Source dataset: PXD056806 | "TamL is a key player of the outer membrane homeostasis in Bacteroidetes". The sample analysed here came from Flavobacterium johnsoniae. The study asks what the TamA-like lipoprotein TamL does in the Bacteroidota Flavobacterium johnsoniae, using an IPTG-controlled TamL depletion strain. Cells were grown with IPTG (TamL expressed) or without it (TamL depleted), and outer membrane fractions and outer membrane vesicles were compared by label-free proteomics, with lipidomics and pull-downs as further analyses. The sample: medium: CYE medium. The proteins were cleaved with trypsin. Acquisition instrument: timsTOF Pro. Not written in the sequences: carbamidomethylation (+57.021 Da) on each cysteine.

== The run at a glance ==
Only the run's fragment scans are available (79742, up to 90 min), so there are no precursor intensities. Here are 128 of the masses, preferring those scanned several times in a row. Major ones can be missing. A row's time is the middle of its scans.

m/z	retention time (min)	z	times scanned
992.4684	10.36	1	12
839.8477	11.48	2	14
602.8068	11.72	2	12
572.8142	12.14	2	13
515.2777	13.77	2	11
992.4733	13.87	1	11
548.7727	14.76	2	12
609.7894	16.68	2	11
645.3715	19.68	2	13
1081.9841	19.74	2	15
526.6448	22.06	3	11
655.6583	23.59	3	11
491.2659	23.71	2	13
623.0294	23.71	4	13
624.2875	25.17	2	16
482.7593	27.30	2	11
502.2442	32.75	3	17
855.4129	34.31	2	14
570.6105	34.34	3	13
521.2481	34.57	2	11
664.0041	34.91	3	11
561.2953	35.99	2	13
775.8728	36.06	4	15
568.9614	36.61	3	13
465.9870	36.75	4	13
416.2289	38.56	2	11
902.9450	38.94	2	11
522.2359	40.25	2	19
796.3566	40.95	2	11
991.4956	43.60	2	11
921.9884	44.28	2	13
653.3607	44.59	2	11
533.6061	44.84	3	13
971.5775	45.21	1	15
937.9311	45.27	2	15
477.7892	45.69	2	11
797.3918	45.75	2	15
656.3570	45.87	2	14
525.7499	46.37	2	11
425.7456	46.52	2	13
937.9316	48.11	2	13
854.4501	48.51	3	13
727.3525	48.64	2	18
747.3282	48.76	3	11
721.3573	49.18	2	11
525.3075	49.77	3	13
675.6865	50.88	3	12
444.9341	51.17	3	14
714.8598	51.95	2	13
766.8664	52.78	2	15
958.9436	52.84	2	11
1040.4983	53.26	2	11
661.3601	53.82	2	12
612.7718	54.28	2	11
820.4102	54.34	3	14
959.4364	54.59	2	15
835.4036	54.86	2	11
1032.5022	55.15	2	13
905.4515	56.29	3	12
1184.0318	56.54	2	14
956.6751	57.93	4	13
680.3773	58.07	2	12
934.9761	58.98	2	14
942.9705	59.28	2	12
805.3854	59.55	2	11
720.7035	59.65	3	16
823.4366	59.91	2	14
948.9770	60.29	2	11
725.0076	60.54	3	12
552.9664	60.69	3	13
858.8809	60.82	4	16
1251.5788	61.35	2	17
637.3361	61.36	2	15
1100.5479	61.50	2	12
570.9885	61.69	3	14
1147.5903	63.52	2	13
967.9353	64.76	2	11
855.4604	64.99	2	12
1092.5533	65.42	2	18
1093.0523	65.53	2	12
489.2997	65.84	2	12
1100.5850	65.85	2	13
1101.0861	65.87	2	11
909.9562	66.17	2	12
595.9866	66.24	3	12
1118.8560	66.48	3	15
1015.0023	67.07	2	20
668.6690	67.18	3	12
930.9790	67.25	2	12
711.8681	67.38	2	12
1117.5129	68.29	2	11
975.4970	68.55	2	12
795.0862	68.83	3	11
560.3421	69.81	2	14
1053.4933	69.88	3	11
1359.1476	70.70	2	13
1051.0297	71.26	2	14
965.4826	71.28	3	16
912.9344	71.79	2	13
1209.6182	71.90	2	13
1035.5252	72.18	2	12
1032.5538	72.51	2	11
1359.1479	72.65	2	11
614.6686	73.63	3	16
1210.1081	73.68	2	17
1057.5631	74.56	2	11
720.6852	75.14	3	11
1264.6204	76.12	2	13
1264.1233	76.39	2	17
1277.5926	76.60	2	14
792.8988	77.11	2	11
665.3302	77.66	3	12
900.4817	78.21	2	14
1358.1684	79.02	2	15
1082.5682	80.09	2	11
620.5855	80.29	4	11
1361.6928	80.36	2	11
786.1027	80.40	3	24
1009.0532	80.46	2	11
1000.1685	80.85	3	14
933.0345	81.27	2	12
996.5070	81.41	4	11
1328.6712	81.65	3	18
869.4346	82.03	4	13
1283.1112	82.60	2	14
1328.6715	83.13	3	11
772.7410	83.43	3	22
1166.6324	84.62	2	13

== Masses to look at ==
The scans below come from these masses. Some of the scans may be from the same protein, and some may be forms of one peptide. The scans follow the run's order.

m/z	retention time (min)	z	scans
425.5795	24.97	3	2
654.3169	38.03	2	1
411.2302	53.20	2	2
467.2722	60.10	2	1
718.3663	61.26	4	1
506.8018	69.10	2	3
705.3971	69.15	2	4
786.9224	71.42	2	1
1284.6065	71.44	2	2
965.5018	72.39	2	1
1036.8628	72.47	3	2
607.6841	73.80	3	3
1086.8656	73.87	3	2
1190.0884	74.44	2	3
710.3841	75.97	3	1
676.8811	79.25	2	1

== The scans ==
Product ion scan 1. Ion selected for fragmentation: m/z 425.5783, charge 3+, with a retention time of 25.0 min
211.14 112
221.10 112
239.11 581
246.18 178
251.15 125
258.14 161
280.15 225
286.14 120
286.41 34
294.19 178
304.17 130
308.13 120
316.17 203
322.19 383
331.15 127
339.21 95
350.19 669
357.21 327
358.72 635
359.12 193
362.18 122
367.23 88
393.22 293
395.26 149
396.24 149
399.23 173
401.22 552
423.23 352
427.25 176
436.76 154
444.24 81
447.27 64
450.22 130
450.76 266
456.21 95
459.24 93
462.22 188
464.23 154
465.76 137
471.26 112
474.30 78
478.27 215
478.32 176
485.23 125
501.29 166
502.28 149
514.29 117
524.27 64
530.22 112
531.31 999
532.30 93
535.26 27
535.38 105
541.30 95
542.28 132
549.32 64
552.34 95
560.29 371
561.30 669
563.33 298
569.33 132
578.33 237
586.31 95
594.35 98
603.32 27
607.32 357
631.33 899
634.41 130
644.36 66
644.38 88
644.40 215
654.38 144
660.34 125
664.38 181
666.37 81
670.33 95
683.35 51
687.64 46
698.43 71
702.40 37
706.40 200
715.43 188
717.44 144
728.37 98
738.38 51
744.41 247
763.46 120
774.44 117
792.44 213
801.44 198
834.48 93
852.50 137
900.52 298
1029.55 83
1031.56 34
Fragment annotation: 474.30 [y4], 531.31 [y5 +G], 644.40 [y6 +I], 715.43 [y7 +A], 852.50 [y8 +H], 239.11 [b2 +TH], 423.23 [b4 +LA], 560.29 [b5 +H], 631.33 [b6 +A], 316.17 [b6^2+], 744.41 [b7 +I], 801.44 [b8 +G], 401.22 [b8^2+], 900.52 [b9 +V], 450.76 [b9^2+], 1029.55 [b10 +E], 357.21 [y3-18], 514.29 [y5-17], 834.48 [y8-18], 578.33 [y11-18^2+], 221.10 [b2-18], 542.28 [b5-18], 532.30 [a5], 286.14 [internal GVE], 322.19 [internal HLA], 393.22 [internal LAHA], 399.23 [internal IGVE]
Match: THLAHAIGVEVK (98%)

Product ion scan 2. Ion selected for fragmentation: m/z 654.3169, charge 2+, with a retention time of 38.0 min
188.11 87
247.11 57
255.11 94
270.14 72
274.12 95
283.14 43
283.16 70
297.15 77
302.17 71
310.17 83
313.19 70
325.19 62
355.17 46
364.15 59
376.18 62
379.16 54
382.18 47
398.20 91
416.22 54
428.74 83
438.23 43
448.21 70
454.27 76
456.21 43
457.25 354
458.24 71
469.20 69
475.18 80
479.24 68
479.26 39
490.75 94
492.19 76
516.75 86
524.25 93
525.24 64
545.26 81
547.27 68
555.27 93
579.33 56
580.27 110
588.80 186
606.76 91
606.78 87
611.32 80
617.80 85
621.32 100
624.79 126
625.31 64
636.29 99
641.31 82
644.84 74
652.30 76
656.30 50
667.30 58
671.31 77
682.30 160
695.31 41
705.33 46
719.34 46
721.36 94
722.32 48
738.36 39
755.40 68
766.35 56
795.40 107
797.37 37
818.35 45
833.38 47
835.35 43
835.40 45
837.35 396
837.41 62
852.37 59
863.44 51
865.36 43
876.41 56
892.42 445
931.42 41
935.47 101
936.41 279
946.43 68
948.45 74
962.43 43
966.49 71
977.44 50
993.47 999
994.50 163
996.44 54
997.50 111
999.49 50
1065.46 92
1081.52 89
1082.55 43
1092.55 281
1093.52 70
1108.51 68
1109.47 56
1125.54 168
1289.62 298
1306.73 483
Fragment annotation: 310.17 [y2 +YK], 457.25 [y3 +F], 721.36 [y5 +TY], 835.40 [y6 +N], 892.42 [y7 +G], 993.47 [y8 +T], 1092.55 [y9 +V], 416.22 [b4], 297.15 [b3-18], 398.20 [b4-18], 456.21 [b5-17], 671.31 [b7-17], 833.38 [b8-18], 188.11 [a2]
Match: NTVTGNTYFYK (99%)

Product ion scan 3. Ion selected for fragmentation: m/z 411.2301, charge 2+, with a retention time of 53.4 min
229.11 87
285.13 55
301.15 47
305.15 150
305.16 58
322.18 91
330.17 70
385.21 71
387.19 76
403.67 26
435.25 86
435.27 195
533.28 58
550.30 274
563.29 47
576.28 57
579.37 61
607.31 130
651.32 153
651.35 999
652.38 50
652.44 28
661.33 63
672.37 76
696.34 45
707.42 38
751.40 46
Fragment annotation: 322.18 [y2 +FR], 435.27 [y3 +L], 651.35 [y5 +DT], 387.19 [b4], 305.16 [y2-17], 330.17 [internal IDT]
Match: GIDTLFR (85%)

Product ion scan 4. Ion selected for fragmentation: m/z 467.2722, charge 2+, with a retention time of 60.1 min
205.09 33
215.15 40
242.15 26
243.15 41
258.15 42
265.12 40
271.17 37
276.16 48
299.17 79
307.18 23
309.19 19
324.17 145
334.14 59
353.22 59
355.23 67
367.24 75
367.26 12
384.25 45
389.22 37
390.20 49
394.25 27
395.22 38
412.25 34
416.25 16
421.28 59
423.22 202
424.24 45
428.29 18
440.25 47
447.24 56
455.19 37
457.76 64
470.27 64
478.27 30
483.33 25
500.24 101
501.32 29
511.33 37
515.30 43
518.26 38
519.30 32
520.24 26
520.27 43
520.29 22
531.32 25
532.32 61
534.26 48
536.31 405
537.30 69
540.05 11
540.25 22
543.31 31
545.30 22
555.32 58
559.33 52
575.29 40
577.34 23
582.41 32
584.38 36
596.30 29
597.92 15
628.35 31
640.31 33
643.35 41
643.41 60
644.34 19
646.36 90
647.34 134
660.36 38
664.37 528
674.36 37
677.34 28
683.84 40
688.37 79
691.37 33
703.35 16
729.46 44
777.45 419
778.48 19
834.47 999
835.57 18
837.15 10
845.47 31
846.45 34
Fragment annotation: 423.22 [y3 +FEK], 536.31 [y4 +I], 664.37 [y5 +Q], 777.45 [y6 +L], 834.47 [y7 +G], 258.15 [y2-18], 646.36 [y5-18], 647.34 [y5-17], 299.17 [internal GLQ], 389.22 [internal QIF], 390.20 [internal IFE], 412.25 [internal GLQI]
Match: VGLQIFEK (99%)

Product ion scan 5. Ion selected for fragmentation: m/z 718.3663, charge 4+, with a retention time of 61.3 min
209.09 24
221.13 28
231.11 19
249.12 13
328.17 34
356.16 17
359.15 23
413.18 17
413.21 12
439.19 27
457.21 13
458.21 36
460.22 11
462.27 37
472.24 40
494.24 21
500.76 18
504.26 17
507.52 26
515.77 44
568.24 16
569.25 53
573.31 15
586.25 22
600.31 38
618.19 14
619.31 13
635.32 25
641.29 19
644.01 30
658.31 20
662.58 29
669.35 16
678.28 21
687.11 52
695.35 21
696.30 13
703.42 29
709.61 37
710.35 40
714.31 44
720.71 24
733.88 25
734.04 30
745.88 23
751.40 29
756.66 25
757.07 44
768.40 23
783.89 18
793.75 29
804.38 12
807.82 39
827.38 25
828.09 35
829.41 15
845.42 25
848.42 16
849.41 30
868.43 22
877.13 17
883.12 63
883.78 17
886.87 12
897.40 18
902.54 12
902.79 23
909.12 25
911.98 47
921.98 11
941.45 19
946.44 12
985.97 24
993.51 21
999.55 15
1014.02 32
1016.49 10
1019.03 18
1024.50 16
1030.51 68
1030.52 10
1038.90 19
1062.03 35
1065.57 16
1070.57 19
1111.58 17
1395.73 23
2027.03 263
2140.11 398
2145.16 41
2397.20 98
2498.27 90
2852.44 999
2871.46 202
Fragment annotation: 462.27 [y4], 1030.52 [y9], 515.77 [y9^2+], 921.98 [y16^2+], 644.01 [y17^3+ +S], 2027.03 [y18 +P], 1014.02 [y18^2+], 2140.11 [y19 +L], 1070.57 [y19^2+], 2397.20 [y21 +EQ], 2498.27 [y22 +T], 209.09 [b2-17], 356.16 [b3-17], 457.21 [b4-17], 586.25 [b5-17], 714.31 [b6-17], 733.88 [b13-18^2+], 848.42 [b15-17^2+], 911.98 [b16-18^2+], 328.17 [internal VPM], 472.24 [internal TEQL]
Match: QPFTEQLPSSNRVPMKPQEVDAPFK (90%)

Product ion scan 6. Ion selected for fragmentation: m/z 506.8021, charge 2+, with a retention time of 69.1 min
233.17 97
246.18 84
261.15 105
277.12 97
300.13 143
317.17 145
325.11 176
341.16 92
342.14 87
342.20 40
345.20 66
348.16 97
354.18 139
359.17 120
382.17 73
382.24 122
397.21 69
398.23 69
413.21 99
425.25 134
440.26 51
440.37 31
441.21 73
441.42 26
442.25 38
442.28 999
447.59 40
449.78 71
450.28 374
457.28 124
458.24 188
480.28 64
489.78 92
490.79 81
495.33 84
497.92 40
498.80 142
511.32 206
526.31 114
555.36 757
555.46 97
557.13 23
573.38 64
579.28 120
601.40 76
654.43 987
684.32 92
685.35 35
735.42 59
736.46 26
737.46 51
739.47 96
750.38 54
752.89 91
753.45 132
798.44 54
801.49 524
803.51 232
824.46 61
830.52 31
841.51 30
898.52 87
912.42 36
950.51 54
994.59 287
Fragment annotation: 442.28 [y4], 555.36 [y5 +I], 654.43 [y6 +V], 801.49 [y7 +F], 449.78 [y8^2+ +P], 359.17 [b3 +NPF], 458.24 [b4 +V], 425.25 [y4-17], 341.16 [b3-18], 342.14 [b3-17], 441.21 [b4-17], 457.28 [internal PFVI]
Match: NPFVIPGIR (99%)

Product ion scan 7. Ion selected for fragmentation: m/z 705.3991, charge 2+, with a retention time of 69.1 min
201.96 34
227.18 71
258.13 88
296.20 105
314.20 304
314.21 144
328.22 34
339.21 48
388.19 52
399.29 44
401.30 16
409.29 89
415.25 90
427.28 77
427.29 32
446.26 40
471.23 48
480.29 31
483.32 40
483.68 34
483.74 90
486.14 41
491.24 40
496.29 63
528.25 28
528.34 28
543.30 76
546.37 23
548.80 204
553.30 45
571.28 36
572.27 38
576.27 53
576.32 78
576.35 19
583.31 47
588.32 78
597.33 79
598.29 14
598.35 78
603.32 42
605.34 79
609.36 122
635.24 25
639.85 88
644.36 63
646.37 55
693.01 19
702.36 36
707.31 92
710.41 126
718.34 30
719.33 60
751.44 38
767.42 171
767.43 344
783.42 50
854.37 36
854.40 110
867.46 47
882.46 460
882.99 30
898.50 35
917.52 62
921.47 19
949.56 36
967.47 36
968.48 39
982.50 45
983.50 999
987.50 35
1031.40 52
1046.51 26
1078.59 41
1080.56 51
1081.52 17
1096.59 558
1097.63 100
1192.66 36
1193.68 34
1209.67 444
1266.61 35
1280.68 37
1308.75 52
Fragment annotation: 609.36 [y5], 710.41 [y6 +T], 767.43 [y7 +G], 882.46 [y8 +D], 983.50 [y9 +T], 1096.59 [y10 +L], 548.80 [y10^2+], 1209.67 [y11 +I], 605.34 [y11^2+], 1308.75 [y12 +V], 314.21 [b3 +TVI], 427.29 [b4 +L], 528.34 [b5 +T], 483.74 [y9-17^2+], 1078.59 [y10-18], 1192.66 [y11-17], 646.37 [y12-17^2+], 296.20 [b3-18], 409.29 [b4-18], 783.42 [b8-18], 227.18 [internal IL]
Match: TVILTDGTLTFTK (99%)

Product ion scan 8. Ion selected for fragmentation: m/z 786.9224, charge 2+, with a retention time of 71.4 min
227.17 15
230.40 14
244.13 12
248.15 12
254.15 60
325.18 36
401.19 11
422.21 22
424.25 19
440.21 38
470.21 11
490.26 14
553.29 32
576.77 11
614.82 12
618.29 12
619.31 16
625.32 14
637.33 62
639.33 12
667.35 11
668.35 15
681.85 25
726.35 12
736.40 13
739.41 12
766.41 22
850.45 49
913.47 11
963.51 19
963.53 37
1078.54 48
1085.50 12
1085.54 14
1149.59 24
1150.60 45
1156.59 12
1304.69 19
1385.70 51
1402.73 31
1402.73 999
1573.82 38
Fragment annotation: 490.26 [y5], 637.33 [y6 +F], 736.40 [y7 +V], 850.45 [y8 +N], 963.53 [y9 +L], 1078.54 [y10 +D], 1149.59 [y11 +A], 1402.73 [y14 +PGV], 325.18 [b4], 424.25 [b5 +V], 619.31 [y6-18], 1385.70 [y14-17], 440.21 [internal PGVAD]
Match: AVPGVADLNVFGGQTK (99%)

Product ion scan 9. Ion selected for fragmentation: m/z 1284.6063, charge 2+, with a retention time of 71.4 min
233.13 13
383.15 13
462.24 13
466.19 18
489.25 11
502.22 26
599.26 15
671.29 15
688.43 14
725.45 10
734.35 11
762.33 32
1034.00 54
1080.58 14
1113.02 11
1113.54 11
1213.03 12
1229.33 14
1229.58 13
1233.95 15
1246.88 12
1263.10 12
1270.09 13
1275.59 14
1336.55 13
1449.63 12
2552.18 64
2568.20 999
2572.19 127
Fragment annotation: 688.43 [y6], 1034.00 [y18^2+], 1113.02 [y20^2+ +GT], 502.22 [b5], 599.26 [b6 +P], 762.33 [b7 +Y], 1336.55 [b12], 1449.63 [b13 +I], 383.15 [b4-18], 1275.59 [precursor-18^2+], 2568.20 [precursor]
Match: DEVGTPYPCESTITSDQLILDSK (90%)

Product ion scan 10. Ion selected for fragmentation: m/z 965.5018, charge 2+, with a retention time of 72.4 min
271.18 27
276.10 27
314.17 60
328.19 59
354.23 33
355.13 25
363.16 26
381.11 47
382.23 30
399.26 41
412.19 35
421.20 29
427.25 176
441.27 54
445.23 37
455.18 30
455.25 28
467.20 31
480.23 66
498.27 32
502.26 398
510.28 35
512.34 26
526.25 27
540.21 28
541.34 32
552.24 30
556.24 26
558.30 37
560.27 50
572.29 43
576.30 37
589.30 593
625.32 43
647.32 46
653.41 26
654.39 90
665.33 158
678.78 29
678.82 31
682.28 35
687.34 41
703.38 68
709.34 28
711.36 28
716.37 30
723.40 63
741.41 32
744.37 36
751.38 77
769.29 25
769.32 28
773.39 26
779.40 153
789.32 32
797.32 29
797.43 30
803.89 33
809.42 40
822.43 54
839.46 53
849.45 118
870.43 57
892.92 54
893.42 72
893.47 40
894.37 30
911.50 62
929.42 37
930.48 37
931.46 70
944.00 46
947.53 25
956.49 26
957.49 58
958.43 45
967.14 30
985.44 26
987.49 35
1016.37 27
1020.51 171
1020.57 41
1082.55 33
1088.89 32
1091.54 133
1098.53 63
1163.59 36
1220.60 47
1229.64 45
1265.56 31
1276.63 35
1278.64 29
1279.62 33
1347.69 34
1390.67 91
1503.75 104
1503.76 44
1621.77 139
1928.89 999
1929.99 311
Fragment annotation: 502.26 [y4], 589.30 [y5 +S], 849.45 [y7 +FI], 1020.51 [y9 +GN], 1091.54 [y10 +A], 1276.63 [y12 +NA], 1390.67 [y13 +N], 1503.75 [y14 +L], 314.17 [b3 +VDV], 427.25 [b4 +L], 654.39 [b6 +LN], 839.46 [b8 +NA], 687.34 [y13-17^2+], 822.43 [b8-17], 893.47 [b9-17], 399.26 [a4], 956.49 [precursor-18^2+], 328.19 [internal DVL], 441.27 [internal DVLL]
Match: VDVLLNNAAGNFISPTER (99%)
Apparently also in the isolation window: GSYPFICSFPGHVAMMK (2+), giving 480.23 [y4], 665.33 [b6], 870.43 [y8], 1621.77 [y14]

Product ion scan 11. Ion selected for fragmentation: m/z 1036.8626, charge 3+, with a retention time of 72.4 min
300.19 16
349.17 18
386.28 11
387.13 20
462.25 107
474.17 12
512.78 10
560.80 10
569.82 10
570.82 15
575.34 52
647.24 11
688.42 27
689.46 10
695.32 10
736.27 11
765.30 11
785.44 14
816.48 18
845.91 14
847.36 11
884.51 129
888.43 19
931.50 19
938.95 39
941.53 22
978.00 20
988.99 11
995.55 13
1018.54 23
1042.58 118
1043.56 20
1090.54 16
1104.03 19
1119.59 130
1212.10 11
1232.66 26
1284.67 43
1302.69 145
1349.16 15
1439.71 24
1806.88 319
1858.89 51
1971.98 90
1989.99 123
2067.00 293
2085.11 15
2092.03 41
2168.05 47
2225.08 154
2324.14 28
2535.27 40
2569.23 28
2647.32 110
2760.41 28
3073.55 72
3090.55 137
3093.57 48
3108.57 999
Compared with scan 9, the neutral mass is about 540.37 Da heavier. The peaks in common include scan 9's y6. Shifted by that mass: scan 9's b5 to 1042.58 (b10 here), b7 to 1302.69 (b12 here), b13 to 1989.99 (b18 here).
Fragment annotation: 349.17 [y3 +DSK], 462.25 [y4 +L], 575.34 [y5 +I], 688.42 [y6 +L], 816.48 [y7 +Q], 931.50 [y8 +D], 1018.54 [y9 +S], 1119.59 [y10 +T], 1232.66 [y11 +I], 1806.88 [y16], 2067.00 [y18 +PY], 2168.05 [y19 +T], 2225.08 [y20 +G], 2324.14 [y21 +V], 300.19 [b3 +SLV], 785.44 [b7], 884.51 [b8 +V], 941.53 [b9 +G], 1042.58 [b10 +T], 1302.69 [b12 +PY], 888.43 [b16^2+], 938.95 [b17^2+ +T], 1989.99 [b18 +I], 2647.32 [b24], 2760.41 [b25 +L], 1104.03 [y20-18^2+], 512.78 [b10-18^2+], 1284.67 [b12-18], 1858.89 [b17-18], 1971.98 [b18-18], 3108.57 [precursor], 474.17 [internal PCES]
Match: SLVIKDEVGTPYPCESTITSDQLILDSK (99%)

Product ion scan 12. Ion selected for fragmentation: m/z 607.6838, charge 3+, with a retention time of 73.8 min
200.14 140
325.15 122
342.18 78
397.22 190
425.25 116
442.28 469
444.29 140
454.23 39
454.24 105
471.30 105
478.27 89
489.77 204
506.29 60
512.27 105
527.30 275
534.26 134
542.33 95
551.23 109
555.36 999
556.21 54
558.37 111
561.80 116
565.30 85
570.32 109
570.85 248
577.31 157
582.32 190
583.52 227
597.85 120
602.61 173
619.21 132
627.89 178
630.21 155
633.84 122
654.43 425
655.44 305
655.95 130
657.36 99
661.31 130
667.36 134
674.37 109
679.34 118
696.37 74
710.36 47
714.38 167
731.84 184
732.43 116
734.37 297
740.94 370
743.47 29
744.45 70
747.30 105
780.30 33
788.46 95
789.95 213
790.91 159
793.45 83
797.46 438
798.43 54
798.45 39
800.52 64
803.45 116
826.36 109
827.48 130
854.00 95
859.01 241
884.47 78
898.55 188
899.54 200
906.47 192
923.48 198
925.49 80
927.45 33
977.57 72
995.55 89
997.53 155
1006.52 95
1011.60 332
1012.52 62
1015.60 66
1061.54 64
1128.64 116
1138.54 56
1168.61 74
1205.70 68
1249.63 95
Against scan 6, this peptide measures about 808.44 Da heavier. The peaks in common include that scan's y4, y5 and y6. Moved by the same mass, divided by the ion's charge: that scan's y8^2+ to 854.00 (y15^2+ here).
Fragment annotation: 442.28 [y4], 555.36 [y5 +I], 654.43 [y6 +V], 898.55 [y8 +PF], 570.85 [y10^2+ +KN], 797.46 [y14^2+], 854.00 [y15^2+ +L], 342.18 [b3 +NLN], 923.48 [b8], 633.84 [b11^2+ +PFV], 425.25 [y4-17], 995.55 [y9-17], 788.46 [y14-18^2+], 325.15 [b3-17], 906.47 [b8-17], 200.14 [a2], 454.23 [internal LNPE], 582.32 [internal PELKN]
Match: NLNPELKNPFVIPGIR (99%)

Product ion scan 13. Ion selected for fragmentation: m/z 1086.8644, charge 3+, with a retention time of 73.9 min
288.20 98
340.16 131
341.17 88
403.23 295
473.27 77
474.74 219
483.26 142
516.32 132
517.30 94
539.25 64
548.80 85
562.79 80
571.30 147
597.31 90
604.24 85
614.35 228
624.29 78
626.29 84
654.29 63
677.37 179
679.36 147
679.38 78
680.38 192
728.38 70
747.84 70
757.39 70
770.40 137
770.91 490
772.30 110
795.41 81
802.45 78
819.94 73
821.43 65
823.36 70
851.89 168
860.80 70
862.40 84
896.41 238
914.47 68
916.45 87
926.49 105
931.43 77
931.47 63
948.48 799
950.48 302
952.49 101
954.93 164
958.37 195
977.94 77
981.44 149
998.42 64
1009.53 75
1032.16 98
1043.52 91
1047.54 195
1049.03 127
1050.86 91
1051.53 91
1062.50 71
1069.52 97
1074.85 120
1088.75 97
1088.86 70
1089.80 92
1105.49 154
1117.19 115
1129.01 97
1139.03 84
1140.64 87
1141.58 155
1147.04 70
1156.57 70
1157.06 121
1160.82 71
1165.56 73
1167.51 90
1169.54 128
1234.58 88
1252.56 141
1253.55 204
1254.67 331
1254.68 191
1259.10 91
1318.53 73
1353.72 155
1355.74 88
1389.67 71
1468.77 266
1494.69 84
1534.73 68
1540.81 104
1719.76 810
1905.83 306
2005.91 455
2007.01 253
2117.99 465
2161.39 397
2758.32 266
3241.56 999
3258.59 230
Fragment annotation: 288.20 [y2 +LR], 403.23 [y3 +D], 516.32 [y4 +L], 679.38 [y5 +Y], 948.48 [y8 +PGD], 474.74 [y8^2+], 1252.56 [y11 +SGC], 1494.69 [y13 +NQ], 747.84 [y13^2+], 1719.76 [y15 +PQ], 1905.83 [y17 +DA], 2117.99 [y19 +LV], 2758.32 [y25], 614.35 [b6], 1141.58 [b11], 1254.67 [b12 +L], 1353.72 [b13 +V], 1468.77 [b14 +D], 2007.01 [b19], 851.89 [y15-17^2+], 483.26 [b5-18], 3258.59 [precursor], 1253.55 [y11 13C]
Match: QTGTIINGQEVLVDAPQNQSGCPGDYLDLR (90%)

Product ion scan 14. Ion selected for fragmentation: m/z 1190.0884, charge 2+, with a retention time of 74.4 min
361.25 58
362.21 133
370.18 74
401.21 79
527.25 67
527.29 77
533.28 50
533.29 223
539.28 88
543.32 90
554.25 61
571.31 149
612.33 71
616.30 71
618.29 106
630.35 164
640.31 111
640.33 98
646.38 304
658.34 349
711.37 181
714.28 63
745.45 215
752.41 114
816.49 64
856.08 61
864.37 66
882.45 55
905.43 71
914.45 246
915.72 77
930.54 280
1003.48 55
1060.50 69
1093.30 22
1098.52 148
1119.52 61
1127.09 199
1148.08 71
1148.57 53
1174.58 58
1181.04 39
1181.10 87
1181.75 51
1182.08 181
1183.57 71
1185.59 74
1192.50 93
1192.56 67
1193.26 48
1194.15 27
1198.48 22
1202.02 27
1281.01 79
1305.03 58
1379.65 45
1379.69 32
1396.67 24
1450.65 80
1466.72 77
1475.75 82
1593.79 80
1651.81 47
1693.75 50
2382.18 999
Fragment annotation: 361.25 [y3 +TIK], 533.29 [y5 +GD], 646.38 [y6 +L], 745.45 [y7 +V], 816.49 [y8 +A], 930.54 [y9 +N], 1593.79 [y15], 401.21 [b4], 571.31 [b6 +GL], 658.34 [b7 +S], 914.45 [b10 +AGQ], 640.33 [b7-18], 711.37 [b8-18], 1098.52 [b12-18], 1181.10 [precursor-18^2+]
Match: ALSEGLSAGQSDADFNAVLGDTIK (90%)

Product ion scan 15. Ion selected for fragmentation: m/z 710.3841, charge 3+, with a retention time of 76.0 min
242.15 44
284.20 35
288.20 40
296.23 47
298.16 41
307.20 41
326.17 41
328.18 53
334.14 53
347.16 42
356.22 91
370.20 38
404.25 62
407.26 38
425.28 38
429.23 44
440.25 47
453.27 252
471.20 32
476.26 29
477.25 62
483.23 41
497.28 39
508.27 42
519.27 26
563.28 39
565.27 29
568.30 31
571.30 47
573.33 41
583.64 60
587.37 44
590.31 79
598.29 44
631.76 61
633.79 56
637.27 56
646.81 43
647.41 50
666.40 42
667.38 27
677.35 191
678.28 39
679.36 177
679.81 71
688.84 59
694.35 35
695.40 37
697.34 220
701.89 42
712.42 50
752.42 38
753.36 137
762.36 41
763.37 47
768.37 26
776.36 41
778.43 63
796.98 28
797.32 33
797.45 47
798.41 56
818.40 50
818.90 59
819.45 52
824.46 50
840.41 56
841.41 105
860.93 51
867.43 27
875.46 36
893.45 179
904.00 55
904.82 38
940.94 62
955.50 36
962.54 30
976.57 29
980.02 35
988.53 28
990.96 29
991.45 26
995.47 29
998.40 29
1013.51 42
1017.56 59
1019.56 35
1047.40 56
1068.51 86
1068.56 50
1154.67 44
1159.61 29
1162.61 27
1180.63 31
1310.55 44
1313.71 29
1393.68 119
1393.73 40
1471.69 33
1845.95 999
Fragment annotation: 404.25 [y3 +KEK], 519.27 [y4 +D], 590.31 [y5 +A], 677.35 [y6 +S], 840.41 [y7 +Y], 477.25 [y8^2+ +I], 1068.51 [y9 +D], 1393.68 [y12 +PEV], 697.34 [y12^2+], 818.40 [y14^2+ +IE], 1845.95 [y16 +PI], 980.02 [y17^2+ +I], 284.20 [b3 +GLI], 962.54 [b9], 688.84 [y12-17^2+], 753.36 [y13-17^2+], 326.17 [internal PEV], 328.18 [internal VDI], 453.27 [internal PIIE], 679.36 [internal PIIEPE], 818.90 [y14^2+ 13C]
Match: GLIPIIEPEVDIYSADKEK (99%)

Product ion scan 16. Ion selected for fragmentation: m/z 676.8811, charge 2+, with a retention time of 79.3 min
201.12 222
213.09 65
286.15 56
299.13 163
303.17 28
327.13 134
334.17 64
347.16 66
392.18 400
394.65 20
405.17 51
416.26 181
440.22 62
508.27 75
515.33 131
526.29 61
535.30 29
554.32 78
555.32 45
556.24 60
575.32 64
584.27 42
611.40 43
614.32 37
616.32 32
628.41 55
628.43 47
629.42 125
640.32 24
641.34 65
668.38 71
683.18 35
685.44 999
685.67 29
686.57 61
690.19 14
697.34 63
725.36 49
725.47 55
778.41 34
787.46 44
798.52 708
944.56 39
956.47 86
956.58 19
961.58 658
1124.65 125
Fragment annotation: 303.17 [y2 +QR], 416.26 [y3 +L], 515.33 [y4 +V], 628.41 [y5 +L], 685.44 [y6 +G], 798.52 [y7 +L], 961.58 [y8 +Y], 1124.65 [y9 +Y], 392.18 [b3 +DLY], 725.36 [b6 +YLG], 286.15 [y2-17], 611.40 [y5-17], 944.56 [y8-17], 554.32 [y9-17^2+], 201.12 [a2], 668.38 [precursor-17^2+], 327.13 [internal YY], 334.17 [internal YLG], 440.22 [internal LYY]
Match: DLYYLGLVLQR (99%)

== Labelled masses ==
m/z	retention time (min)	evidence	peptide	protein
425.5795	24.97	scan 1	THLAHAIGVEVK	dnaA
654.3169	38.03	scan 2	NTVTGNTYFYK	Uncharacterized protein (A0A1M5TGQ6)
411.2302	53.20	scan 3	GIDTLFR	HD domain-containing protein (A0A1M5JFB9)
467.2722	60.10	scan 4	VGLQIFEK	fda
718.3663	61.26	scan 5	QPFTEQLPSSNRVPMKPQEVDAPFK	dnaA
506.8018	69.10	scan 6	NPFVIPGIR	dnaA
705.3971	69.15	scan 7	TVILTDGTLTFTK	Lipocalin-like domain-containing protein (A0A1M5SW54)
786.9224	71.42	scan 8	AVPGVADLNVFGGQTK	Cobalt-zinc-cadmium resistance protein CzcA (A0A1M5VXK3)
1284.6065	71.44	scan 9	DEVGTPYPCESTITSDQLILDSK	Lipocalin-like domain-containing protein (A0A1M5SW54)
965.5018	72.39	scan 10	VDVLLNNAAGNFISPTER	NAD(P)-dependent dehydrogenase, short-chain alcohol dehydrogenase family (A0A1M5JR49)
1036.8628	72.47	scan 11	SLVIKDEVGTPYPCESTITSDQLILDSK	Lipocalin-like domain-containing protein (A0A1M5SW54)
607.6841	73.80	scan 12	NLNPELKNPFVIPGIR	dnaA
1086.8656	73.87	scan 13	QTGTIINGQEVLVDAPQNQSGCPGDYLDLR	Lipocalin-like domain-containing protein (A0A1M5J6U0)
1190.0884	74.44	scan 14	ALSEGLSAGQSDADFNAVLGDTIK	fda
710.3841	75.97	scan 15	GLIPIIEPEVDIYSADKEK	fda
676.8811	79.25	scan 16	DLYYLGLVLQR	HD domain-containing protein (A0A1M5JFB9)

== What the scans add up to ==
- Scans 1, 5, 6 and 12: 4 peptides of Chromosomal replication initiator protein DnaA (dnaA, A0A1J7BZ45). These scans cover residues 91-131 and 187-198 of its 475 residues.
- Scans 3 and 16: 2 peptides of HD domain-containing protein (SAMN05444388_102504, A0A1M5JFB9). These scans cover residues 220-226 and 351-361 of its 391 residues.
- Scans 4, 14 and 15: 3 peptides of Fructose-bisphosphate aldolase class 1 (fda, A5FLD7). These scans cover residues 165-191 and 267-290 of its 298 residues.
- Scans 7, 9 and 11: 3 peptides of Lipocalin-like domain-containing protein (SAMN05444388_110153, A0A1M5SW54). These scans cover residues 69-81 and 106-133 of its 143 residues.